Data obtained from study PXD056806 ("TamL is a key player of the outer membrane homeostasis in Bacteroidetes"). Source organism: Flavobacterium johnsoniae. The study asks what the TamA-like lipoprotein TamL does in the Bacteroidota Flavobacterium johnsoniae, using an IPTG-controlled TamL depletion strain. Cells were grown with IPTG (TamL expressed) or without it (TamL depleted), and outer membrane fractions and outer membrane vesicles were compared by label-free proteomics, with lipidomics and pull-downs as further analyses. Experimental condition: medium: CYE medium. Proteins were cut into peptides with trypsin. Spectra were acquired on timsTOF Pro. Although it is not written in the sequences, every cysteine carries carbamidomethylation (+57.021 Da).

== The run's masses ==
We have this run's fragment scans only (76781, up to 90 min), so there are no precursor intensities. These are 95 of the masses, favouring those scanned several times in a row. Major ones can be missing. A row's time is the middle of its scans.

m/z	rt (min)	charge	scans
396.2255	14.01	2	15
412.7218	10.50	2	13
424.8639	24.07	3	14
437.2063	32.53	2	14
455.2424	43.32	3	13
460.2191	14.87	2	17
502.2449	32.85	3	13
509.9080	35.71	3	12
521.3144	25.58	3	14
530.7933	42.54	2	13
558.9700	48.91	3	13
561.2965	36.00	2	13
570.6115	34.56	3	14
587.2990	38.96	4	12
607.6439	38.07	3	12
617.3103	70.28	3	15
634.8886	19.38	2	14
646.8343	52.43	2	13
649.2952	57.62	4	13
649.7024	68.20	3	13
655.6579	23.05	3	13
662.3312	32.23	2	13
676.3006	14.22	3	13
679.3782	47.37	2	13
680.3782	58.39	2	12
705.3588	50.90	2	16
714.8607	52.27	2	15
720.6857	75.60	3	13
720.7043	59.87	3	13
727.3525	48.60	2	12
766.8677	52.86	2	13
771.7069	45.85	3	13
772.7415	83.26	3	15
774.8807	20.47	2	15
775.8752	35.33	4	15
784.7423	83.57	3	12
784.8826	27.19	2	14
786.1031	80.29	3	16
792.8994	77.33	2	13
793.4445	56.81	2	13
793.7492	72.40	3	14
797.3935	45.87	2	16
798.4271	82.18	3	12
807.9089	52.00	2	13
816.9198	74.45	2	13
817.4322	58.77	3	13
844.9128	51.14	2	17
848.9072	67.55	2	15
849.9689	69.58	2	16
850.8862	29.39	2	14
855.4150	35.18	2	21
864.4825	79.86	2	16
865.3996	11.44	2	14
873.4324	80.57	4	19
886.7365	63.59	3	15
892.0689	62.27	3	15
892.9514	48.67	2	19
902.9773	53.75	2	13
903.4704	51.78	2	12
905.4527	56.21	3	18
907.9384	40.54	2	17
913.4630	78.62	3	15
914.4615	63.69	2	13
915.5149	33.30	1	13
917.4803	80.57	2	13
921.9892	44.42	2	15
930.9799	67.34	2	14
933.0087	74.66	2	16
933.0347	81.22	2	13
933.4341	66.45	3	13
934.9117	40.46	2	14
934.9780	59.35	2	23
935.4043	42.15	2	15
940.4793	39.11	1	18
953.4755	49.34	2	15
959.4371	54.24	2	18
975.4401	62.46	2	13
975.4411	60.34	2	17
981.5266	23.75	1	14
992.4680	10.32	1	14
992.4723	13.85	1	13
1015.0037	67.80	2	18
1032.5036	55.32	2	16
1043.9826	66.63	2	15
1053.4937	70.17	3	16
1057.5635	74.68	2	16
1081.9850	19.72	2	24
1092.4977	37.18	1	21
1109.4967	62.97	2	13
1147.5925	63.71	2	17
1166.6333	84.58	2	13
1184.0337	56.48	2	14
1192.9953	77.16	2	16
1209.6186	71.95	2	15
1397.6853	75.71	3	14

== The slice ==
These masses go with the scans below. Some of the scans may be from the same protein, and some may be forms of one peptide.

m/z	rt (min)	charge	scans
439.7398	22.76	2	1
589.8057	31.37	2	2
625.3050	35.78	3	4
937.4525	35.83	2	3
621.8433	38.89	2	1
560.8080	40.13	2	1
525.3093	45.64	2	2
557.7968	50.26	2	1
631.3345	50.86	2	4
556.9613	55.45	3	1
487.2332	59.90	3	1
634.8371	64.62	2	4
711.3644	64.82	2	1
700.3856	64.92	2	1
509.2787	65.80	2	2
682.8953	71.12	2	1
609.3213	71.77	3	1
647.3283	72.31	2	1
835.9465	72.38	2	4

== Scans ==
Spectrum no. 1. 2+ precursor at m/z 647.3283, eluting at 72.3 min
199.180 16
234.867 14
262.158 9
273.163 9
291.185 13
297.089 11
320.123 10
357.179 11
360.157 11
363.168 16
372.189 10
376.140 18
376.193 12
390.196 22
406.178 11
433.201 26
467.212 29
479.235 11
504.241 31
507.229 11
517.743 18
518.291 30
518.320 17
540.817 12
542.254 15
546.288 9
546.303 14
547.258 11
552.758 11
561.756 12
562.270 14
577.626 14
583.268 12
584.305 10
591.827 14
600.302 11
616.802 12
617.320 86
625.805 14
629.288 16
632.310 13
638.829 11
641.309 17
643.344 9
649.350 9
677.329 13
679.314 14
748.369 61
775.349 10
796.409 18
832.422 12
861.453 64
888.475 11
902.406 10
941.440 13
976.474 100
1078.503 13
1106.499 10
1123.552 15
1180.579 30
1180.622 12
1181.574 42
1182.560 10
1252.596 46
Putative peptide: IGFDLMLNENK (prob. 99%)
Protein: Calcineurin-like phosphoesterase domain-containing protein (SAMN05444388_101305, A0A1M6RAF8)
Ion assignments: internal-GFD (320.123), internal-DLM (360.157), y3-18 (372.189), y3 (390.196), b4 (433.201), y4 (504.241), b5 (546.288), y9(2+) (562.270), y5-17 (600.302), y5 (617.320), b6 (677.329), y6 (748.369), y7 (861.453), y8 (976.474), y9-17 (1106.499), y9 (1123.552), y10 (1180.579), y10 M+1 (1181.574)

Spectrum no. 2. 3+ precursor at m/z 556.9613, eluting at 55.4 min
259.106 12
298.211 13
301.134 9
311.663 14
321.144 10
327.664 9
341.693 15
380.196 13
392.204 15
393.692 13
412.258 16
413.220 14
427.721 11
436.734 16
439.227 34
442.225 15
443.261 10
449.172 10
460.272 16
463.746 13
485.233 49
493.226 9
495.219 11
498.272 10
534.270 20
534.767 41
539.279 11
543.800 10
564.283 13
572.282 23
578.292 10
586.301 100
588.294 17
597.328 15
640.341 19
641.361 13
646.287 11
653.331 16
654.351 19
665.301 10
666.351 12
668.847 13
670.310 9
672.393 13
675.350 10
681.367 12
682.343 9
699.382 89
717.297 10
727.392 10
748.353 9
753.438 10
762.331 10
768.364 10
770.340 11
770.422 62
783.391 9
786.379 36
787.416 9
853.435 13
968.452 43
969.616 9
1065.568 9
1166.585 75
Putative peptide: NTGKAEGQIALFTYR (prob. 99%)
Protein: Small ribosomal subunit protein uS15 (rpsO, A5FJZ2)
Ion assignments: internal-IAL (298.211), b7-17(2+) (321.144), b8(2+) (393.692), y3 (439.227), y4 (586.301), b13(2+) (666.351), y5-18 (681.367), y5-17 (682.343), y5 (699.382), y13(2+) (727.392), b8-18 (768.364), y6 (770.422), b8 (786.379), b11-18 (1065.568)

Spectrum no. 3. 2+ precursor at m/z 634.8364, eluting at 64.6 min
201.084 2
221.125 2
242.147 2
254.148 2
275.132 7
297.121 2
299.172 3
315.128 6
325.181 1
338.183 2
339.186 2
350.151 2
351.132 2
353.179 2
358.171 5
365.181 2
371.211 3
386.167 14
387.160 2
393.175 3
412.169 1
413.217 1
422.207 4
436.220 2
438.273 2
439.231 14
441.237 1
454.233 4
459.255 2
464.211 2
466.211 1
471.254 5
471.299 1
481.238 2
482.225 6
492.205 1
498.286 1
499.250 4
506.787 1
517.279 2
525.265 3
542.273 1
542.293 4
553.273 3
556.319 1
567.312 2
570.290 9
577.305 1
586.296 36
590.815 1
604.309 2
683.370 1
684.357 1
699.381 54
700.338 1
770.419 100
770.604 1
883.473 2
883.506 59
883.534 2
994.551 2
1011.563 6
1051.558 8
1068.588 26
Relative to scan 2, the neutral mass is about 400.20 Da lighter. Shared peaks include that scan's y3, y4, y5 and y6. Shifted by that mass: scan 2's b8 to 386.167 (b4 here).
Putative peptide: AEGQIALFTYR (prob. 99%)
Protein: Small ribosomal subunit protein uS15 (rpsO, A5FJZ2)
Ion assignments: b2 (201.084), internal-EGQ-18 (297.121), internal-GQI (299.172), internal-EGQ (315.128), y2 (338.183), a4 (358.171), b4 (386.167), y3-17 (422.207), y3 (439.231), a5 (471.254), b5-18 (481.238), b5-17 (482.225), b5 (499.250), a6 (542.293), b6 (570.290), y4 (586.296), b7 (683.370), y5 (699.381), y6 (770.419), y7 (883.506), y8-17 (994.551), y8 (1011.563), y9-17 (1051.558), y9 (1068.588)

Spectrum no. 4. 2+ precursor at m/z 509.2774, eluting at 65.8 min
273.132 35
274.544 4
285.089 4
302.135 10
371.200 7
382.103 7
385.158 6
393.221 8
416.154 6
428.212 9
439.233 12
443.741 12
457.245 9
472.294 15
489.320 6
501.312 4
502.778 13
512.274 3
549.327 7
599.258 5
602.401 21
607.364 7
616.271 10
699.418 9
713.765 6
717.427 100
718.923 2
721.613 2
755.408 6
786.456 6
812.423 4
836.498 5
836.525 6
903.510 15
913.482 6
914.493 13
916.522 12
Putative peptide: not identified

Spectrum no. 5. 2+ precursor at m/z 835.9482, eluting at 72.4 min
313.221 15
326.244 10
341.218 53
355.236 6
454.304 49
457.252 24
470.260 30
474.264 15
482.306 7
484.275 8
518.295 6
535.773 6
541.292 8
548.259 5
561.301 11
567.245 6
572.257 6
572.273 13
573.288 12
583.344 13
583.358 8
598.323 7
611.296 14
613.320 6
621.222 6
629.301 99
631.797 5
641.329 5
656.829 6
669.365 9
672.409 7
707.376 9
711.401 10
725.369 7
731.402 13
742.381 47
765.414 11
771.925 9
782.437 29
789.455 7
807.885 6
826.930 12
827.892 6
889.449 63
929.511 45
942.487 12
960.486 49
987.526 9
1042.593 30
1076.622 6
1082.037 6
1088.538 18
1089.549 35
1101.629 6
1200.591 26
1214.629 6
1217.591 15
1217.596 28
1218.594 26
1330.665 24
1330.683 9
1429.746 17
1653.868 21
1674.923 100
Putative peptide: GAIVIEQAFLGDGPQR (prob. 99%)
Protein: Glycosyltransferase involved in cell wall bisynthesis (SAMN05444388_105266, A0A1M5P7M4)
Ion assignments: a4 (313.221), internal-IVI (326.244), b4 (341.218), b5 (454.304), y4 (457.252), internal-VIEQ (470.260), y10-18(2+) (535.773), y5 (572.273), b6 (583.344), y6-18 (611.296), y6 (629.301), y12-18(2+) (656.829), b7 (711.401), y7-17 (725.369), y7 (742.381), b8-17 (765.414), y14(2+) (771.925), b8 (782.437), precursor-18(2+) (826.930), y8 (889.449), b9 (929.511), y9-18 (942.487), y9 (960.486), b10 (1042.593), y10 (1088.538), b12 (1214.629), y11 (1217.591), y12 (1330.683), y13 (1429.746)

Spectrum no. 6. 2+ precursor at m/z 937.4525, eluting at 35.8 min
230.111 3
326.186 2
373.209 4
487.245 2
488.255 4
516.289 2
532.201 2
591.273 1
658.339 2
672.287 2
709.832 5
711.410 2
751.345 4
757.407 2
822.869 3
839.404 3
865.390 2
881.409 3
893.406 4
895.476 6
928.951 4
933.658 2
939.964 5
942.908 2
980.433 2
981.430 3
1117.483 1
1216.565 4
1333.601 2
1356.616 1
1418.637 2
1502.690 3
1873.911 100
Putative peptide: ITQISDVHSGSFDNPEK (prob. 90%)
Protein: Calcineurin-like phosphoesterase domain-containing protein (SAMN05444388_101305, A0A1M6RAF8)
Ion assignments: y3 (373.209), y4 (487.245), b6 (658.339), b14(2+) (751.345), b7 (757.407), y8 (893.406), precursor-17(2+) (928.951), y9 (980.433), y10 (1117.483), y11 (1216.565), y13 (1418.637)

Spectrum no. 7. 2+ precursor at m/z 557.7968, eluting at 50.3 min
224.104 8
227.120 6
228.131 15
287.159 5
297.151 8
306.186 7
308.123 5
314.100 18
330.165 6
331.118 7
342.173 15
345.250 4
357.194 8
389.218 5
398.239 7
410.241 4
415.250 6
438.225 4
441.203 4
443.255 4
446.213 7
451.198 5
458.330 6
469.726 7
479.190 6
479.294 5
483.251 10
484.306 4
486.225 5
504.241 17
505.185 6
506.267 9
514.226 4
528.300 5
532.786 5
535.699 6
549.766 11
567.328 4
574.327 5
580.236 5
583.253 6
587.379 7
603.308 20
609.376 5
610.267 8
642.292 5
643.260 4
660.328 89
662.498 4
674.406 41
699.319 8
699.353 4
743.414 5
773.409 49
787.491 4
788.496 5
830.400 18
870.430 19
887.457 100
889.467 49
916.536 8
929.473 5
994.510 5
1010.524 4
Putative peptide: NINLGVDVDR (prob. 99%)
Protein: Fe-S oxidoreductase-like protein (Fjoh_4583, A5FB45)
Ion assignments: b2 (228.131), b3 (342.173), y3 (389.218), internal-INLG (398.239), y4-18 (486.225), y4 (504.241), y5 (603.308), y6 (660.328), y7 (773.409), y8-17 (870.430), y8 (887.457)

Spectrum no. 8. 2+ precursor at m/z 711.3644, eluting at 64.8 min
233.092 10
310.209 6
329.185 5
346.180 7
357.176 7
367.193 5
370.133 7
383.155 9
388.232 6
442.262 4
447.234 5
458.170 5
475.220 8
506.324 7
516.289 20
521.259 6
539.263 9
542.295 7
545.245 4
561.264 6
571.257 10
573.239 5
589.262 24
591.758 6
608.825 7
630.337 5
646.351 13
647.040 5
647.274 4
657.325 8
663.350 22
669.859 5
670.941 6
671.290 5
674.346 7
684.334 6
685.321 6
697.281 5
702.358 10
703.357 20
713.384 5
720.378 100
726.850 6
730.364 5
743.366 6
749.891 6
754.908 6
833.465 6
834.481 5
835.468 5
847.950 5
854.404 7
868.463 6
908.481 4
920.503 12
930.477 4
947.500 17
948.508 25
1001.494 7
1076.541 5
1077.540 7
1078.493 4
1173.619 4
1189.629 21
Putative peptide: TMLENIGFQNVR (prob. 99%)
Protein: DUF1697 domain-containing protein (BKM63_17675, A0A1J7C4S7)
Ion assignments: b2 (233.092), b3 (346.180), internal-LEN (357.176), y3 (388.232), b4 (475.220), y4 (516.289), a5 (561.264), b5-18 (571.257), b5 (589.262), y5 (663.350), b6-18 (684.334), b6-17 (685.321), b6 (702.358), y6-17 (703.357), y6 (720.378), y7 (833.465), y8-17 (930.477), y8 (947.500), y9 (1076.541), y10 (1189.629)

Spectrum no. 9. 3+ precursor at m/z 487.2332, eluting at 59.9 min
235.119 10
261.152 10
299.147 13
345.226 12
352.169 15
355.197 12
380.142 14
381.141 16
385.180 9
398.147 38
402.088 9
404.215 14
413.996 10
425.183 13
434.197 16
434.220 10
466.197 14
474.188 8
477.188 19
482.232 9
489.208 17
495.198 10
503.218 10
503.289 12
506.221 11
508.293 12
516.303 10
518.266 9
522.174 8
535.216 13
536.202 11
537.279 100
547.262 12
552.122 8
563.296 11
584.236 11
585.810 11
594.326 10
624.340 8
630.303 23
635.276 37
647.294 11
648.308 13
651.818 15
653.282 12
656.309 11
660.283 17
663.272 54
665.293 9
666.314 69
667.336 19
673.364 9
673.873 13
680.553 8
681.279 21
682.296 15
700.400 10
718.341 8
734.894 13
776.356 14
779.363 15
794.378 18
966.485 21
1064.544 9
Putative peptide: EMHPWLETFNR (prob. 99%)
Protein: Calcineurin-like phosphoesterase domain-containing protein (SAMN05444388_101305, A0A1M6RAF8)
Ion assignments: b3-18 (380.142), b3 (398.147), b4-18 (477.188), b4 (495.198), y4 (537.279), y5-18 (648.308), a5 (653.282), b5-18 (663.272), y5 (666.314), b5 (681.279), b6-18 (776.356), b6 (794.378)

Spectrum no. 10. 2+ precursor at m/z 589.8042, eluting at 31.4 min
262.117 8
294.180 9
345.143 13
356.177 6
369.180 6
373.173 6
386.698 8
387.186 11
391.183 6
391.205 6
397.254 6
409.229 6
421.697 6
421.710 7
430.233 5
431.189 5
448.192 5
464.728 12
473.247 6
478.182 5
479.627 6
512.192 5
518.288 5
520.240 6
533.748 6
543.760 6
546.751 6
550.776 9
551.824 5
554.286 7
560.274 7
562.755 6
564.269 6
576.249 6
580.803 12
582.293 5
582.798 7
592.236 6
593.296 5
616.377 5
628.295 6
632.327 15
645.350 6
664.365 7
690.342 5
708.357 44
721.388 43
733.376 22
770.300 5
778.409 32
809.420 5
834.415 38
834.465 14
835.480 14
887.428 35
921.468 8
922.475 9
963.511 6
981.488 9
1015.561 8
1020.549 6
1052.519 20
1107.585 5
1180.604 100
Putative peptide: ASGELGSPYAVK (prob. 99%)
Protein: Candidate alpha glycosidase Glycoside hydrolase family 13 (Fjoh_1210, A5FKM1)
Ion assignments: b4 (345.143), y8-17(2+) (409.229), y9-18(2+) (473.247), y11(2+) (554.286), precursor-18(2+) (580.803), y6 (664.365), y7 (721.388), y8 (834.465), y9 (963.511), y10 (1020.549), y11 (1107.585)

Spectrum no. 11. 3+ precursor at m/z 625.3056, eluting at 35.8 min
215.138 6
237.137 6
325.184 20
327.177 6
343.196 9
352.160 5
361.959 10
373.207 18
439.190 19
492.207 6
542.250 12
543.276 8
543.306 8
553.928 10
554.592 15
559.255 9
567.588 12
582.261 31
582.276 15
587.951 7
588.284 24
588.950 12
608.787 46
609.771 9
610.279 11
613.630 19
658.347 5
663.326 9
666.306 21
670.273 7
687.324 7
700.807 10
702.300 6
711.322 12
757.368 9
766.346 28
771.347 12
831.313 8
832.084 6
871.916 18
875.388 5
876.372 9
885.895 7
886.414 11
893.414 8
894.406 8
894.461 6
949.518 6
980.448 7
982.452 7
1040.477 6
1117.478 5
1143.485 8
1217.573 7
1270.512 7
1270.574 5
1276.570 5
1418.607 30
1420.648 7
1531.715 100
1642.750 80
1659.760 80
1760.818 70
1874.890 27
Same neutral mass as scan 6, in a different charge state and at about the same time. The peaks in common include scan 6's b6, y3, y8, y9, y10 and y13.
Putative peptide: ITQISDVHSGSFDNPEK (prob. 99%)
Protein: Calcineurin-like phosphoesterase domain-containing protein (SAMN05444388_101305, A0A1M6RAF8)
Ion assignments: b2 (215.138), internal-VH (237.137), b3-18 (325.184), b3 (343.196), internal-DVH (352.160), y3 (373.207), internal-SDVH (439.190), b5 (543.306), y15(3+) (553.928), y10(2+) (559.255), y11(2+) (608.787), b6 (658.347), y12(2+) (666.306), y13-18(2+) (700.807), y14(2+) (766.346), y16-18(2+) (871.916), y8-18 (875.388), y8-17 (876.372), y8 (893.414), b8 (894.461), y9 (980.448), y10 (1117.478), y13 (1418.607), y14 (1531.715), y15-17 (1642.750), y15 (1659.760), y16 (1760.818)

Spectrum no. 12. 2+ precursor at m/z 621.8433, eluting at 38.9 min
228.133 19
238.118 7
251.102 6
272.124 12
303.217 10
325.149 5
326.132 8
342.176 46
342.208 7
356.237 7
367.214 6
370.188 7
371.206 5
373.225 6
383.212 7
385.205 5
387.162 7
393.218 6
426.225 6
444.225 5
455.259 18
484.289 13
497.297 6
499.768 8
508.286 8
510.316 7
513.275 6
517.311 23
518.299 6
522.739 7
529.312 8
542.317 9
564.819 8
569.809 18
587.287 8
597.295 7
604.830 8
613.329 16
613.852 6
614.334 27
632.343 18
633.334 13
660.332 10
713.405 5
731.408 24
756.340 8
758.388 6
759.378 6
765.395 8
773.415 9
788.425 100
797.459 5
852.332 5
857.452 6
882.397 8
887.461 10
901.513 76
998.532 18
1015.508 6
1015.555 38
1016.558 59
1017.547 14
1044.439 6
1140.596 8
Against scan 7, the neutral mass is about 128.09 Da heavier. Recurring here: that scan's b2 and b3. Shifted by that mass: scan 7's y3 to 517.311 (y4 here), y4 to 632.343 (y5 here), y5 to 731.408 (y6 here), y6 to 788.425 (y7 here), y7 to 901.513 (y8 here).
Putative peptide: NINLGVDVDRK (prob. 99%)
Protein: Fe-S oxidoreductase-like protein (Fjoh_4583, A5FB45)
Ion assignments: b2 (228.133), internal-GVD (272.124), y2 (303.217), b3-17 (325.149), b3 (342.176), internal-VDR (371.206), b4 (455.259), y9-17(2+) (499.768), y9(2+) (508.286), y4 (517.311), y10(2+) (564.819), precursor-17(2+) (613.329), y5-18 (614.334), y5 (632.343), y6-18 (713.405), y6 (731.408), y7 (788.425), y8 (901.513), y9-17 (998.532), y9 (1015.555)

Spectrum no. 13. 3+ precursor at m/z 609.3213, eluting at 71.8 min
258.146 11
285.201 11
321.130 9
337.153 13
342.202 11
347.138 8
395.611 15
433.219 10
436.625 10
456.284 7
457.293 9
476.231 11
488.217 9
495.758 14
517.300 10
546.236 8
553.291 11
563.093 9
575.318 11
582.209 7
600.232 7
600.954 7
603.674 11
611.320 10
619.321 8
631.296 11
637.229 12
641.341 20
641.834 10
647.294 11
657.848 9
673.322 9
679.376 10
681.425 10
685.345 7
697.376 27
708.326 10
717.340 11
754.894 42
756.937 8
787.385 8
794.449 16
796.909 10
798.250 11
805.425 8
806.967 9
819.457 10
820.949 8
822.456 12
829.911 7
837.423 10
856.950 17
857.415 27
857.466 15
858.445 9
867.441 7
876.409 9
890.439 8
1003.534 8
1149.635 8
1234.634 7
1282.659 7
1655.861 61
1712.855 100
Compared with scan 1, the neutral mass is about 532.30 Da heavier. Shifted by that mass: scan 1's y5 to 1149.635 (y9 here), y9 to 1655.861 (y13 here), y10 to 1712.855 (y14 here).
Putative peptide: IGFDLMLNENKYIQK (prob. 90%)
Protein: Calcineurin-like phosphoesterase domain-containing protein (SAMN05444388_101305, A0A1M6RAF8)
Ion assignments: y2-17 (258.146), internal-MLNE (488.217), y9(2+) (575.318), y11(2+) (697.376), y12(2+) (754.894), y14(2+) (856.950), y9 (1149.635), y13 (1655.861), y14 (1712.855)

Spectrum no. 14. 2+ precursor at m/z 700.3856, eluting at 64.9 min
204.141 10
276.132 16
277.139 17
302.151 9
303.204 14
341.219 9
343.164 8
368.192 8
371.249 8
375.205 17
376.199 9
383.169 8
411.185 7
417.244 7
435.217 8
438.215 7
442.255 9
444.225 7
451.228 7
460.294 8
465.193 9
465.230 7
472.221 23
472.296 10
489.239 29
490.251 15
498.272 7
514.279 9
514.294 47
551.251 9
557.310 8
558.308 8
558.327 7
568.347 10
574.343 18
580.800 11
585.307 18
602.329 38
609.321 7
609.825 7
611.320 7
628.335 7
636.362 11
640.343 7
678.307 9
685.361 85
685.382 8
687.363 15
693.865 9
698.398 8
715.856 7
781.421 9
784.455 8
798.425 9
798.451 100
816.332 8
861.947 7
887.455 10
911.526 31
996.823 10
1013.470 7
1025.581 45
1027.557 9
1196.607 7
Putative peptide: AGFVNIIGNPNVGK (prob. 99%)
Protein: GTPase Era (era, A0A1M5UDU2)
Ion assignments: b3 (276.132), y3 (303.204), internal-NII (341.219), internal-PNVG (368.192), b4 (375.205), internal-GNPN (383.169), y4 (417.244), b5-17 (472.221), b5 (489.239), y5 (514.294), b6-17 (585.307), b6 (602.329), y6-17 (611.320), y6 (628.335), y12(2+) (636.362), y7 (685.361), b7-17 (698.398), y8-17 (781.421), y8 (798.451), y9 (911.526), y10 (1025.581)

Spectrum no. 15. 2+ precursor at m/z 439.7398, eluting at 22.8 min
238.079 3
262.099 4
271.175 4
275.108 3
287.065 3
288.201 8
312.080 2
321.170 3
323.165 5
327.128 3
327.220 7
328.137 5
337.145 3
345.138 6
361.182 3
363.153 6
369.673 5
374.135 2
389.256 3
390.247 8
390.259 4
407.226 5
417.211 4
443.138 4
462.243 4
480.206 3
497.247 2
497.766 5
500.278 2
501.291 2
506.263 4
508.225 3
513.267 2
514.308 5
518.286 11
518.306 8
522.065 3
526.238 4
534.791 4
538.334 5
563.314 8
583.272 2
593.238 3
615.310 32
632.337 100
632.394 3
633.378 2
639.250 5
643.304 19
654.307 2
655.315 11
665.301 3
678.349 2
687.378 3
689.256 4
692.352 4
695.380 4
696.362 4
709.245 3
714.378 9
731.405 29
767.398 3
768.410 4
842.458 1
Putative peptide: FVNETIR (prob. 99%)
Protein: GTPase Era (era, A0A1M5UDU2)
Ion assignments: y2-17 (271.175), y2 (288.201), internal-NET-18 (327.128), internal-NET (345.138), b3 (361.182), y3 (389.256), y4-18 (500.278), y4 (518.286), y5-17 (615.310), y5 (632.337), y6-17 (714.378), y6 (731.405)

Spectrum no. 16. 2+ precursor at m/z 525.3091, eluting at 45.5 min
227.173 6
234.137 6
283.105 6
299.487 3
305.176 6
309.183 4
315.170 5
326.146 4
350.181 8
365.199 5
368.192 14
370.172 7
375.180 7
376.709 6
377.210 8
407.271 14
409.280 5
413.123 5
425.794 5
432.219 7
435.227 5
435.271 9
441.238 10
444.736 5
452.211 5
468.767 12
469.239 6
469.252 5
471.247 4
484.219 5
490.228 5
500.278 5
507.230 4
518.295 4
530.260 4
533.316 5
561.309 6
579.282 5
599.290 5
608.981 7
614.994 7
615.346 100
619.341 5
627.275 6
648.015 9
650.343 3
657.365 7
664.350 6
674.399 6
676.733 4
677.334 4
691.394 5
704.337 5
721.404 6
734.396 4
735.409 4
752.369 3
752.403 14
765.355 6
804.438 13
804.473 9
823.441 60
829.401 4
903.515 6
Putative peptide: IIAFRNTSK (prob. 50%)
Protein: Candidate alpha glycosidase Glycoside hydrolase family 13 (Fjoh_1210, A5FKM1), if the peptide is right
Ion assignments: b2 (227.173), y6-17(2+) (368.192), y6(2+) (376.709), y8(2+) (468.767), y6-18 (734.396), y6 (752.403), y7 (823.441), b8 (903.515)

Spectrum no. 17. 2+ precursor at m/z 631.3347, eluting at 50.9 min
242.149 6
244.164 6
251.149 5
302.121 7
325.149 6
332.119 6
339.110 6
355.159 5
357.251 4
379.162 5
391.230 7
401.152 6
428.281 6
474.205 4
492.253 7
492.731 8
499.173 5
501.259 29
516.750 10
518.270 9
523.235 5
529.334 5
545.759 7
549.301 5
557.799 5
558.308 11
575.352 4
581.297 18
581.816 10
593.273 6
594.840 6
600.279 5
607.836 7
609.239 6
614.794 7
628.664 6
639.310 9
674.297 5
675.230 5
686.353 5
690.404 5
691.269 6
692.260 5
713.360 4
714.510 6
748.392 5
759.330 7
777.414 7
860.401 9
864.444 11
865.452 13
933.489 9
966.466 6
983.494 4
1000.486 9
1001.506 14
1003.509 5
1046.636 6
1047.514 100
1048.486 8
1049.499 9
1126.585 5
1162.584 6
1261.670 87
Putative peptide: FIHSDLTGFPK (prob. 99%)
Protein: Fe-S oxidoreductase-like protein (Fjoh_4583, A5FB45)
Ion assignments: y2 (244.164), y3 (391.230), y9-18(2+) (492.253), y9(2+) (501.259), y5 (549.301), y10(2+) (557.799), b5 (600.279), b6 (713.360), y7 (777.414), y8 (864.444), y9-18 (983.494), b9-18 (1000.486), y9 (1001.506)

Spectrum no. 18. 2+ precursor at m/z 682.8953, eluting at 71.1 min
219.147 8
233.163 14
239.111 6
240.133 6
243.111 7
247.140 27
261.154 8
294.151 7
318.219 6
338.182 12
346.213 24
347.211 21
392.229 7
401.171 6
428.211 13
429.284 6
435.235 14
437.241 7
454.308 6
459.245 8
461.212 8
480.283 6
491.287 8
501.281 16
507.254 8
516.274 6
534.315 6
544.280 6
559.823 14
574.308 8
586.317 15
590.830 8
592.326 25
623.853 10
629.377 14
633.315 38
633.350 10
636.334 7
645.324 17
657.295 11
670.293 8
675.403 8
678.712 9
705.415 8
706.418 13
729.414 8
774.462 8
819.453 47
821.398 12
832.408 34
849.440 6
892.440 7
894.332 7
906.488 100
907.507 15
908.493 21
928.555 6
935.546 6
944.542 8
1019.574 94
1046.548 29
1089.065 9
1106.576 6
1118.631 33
Putative peptide: VFVLSNLTSSAVK (prob. 99%)
Protein: Candidate alpha glycosidase Glycoside hydrolase family 13 (Fjoh_1210, A5FKM1)
Ion assignments: a2 (219.147), b2 (247.140), a3 (318.219), b3 (346.213), y5 (491.287), y10-18(2+) (501.281), y11(2+) (559.823), y6 (592.326), y12(2+) (633.350), y7 (705.415), y8 (819.453), y9 (906.488), y10 (1019.574), y11 (1118.631)

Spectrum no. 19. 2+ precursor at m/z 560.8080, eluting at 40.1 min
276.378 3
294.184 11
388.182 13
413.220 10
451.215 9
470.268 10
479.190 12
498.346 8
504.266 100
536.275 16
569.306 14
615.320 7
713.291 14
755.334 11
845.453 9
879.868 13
Putative peptide: none found

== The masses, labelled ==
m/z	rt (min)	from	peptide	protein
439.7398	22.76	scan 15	FVNETIR	era
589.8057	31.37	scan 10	ASGELGSPYAVK	Candidate alpha glycosidase Glycoside hydrolase family 13 (A5FKM1)
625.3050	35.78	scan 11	ITQISDVHSGSFDNPEK	Calcineurin-like phosphoesterase domain-containing protein (A0A1M6RAF8)
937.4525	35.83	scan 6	ITQISDVHSGSFDNPEK	Calcineurin-like phosphoesterase domain-containing protein (A0A1M6RAF8)
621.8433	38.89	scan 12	NINLGVDVDRK	Fe-S oxidoreductase-like protein (A5FB45)
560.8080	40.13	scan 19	unlabelled	-
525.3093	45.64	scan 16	IIAFRNTSK (uncertain)	Candidate alpha glycosidase Glycoside hydrolase family 13 (A5FKM1), if the peptide is right
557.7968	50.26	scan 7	NINLGVDVDR	Fe-S oxidoreductase-like protein (A5FB45)
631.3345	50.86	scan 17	FIHSDLTGFPK	Fe-S oxidoreductase-like protein (A5FB45)
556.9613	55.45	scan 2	NTGKAEGQIALFTYR	rpsO
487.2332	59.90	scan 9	EMHPWLETFNR	Calcineurin-like phosphoesterase domain-containing protein (A0A1M6RAF8)
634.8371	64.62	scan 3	AEGQIALFTYR	rpsO
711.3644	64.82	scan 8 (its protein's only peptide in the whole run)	TMLENIGFQNVR	DUF1697 domain-containing protein (A0A1J7C4S7) (rests on one peptide)
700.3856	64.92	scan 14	AGFVNIIGNPNVGK	era
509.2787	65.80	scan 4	unlabelled	-
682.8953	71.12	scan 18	VFVLSNLTSSAVK	Candidate alpha glycosidase Glycoside hydrolase family 13 (A5FKM1)
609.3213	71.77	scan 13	IGFDLMLNENKYIQK	Calcineurin-like phosphoesterase domain-containing protein (A0A1M6RAF8)
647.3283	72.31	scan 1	IGFDLMLNENK	Calcineurin-like phosphoesterase domain-containing protein (A0A1M6RAF8)
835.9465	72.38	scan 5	GAIVIEQAFLGDGPQR	Glycosyltransferase involved in cell wall bisynthesis (A0A1M5P7M4)

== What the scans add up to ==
- Scans 1, 6, 9, 11 and 13: 4 peptides of Calcineurin-like phosphoesterase domain-containing protein (SAMN05444388_101305, A0A1M6RAF8). These scans cover residues 165-181, 210-220 and 263-277 of its 411 residues.
- Scans 2 and 3: 2 peptides of Small ribosomal subunit protein uS15 (rpsO, A5FJZ2). These scans cover residues 20-34 of its 88 residues.
- Scans 7, 12 and 17: 3 peptides of Fe-S oxidoreductase-like protein (Fjoh_4583, A5FB45). These scans cover residues 30-40 and 140-150 of its 443 residues.
- Scans 10 and 18: 2 peptides of Candidate alpha glycosidase Glycoside hydrolase family 13 (Fjoh_1210, A5FKM1). These scans cover residues 97-108 and 410-422 of its 460 residues. Scan 16 may belong here too.
- Scans 14 and 15: 2 peptides of GTPase Era (era, A0A1M5UDU2). These scans cover residues 5-18 and 188-194 of its 293 residues.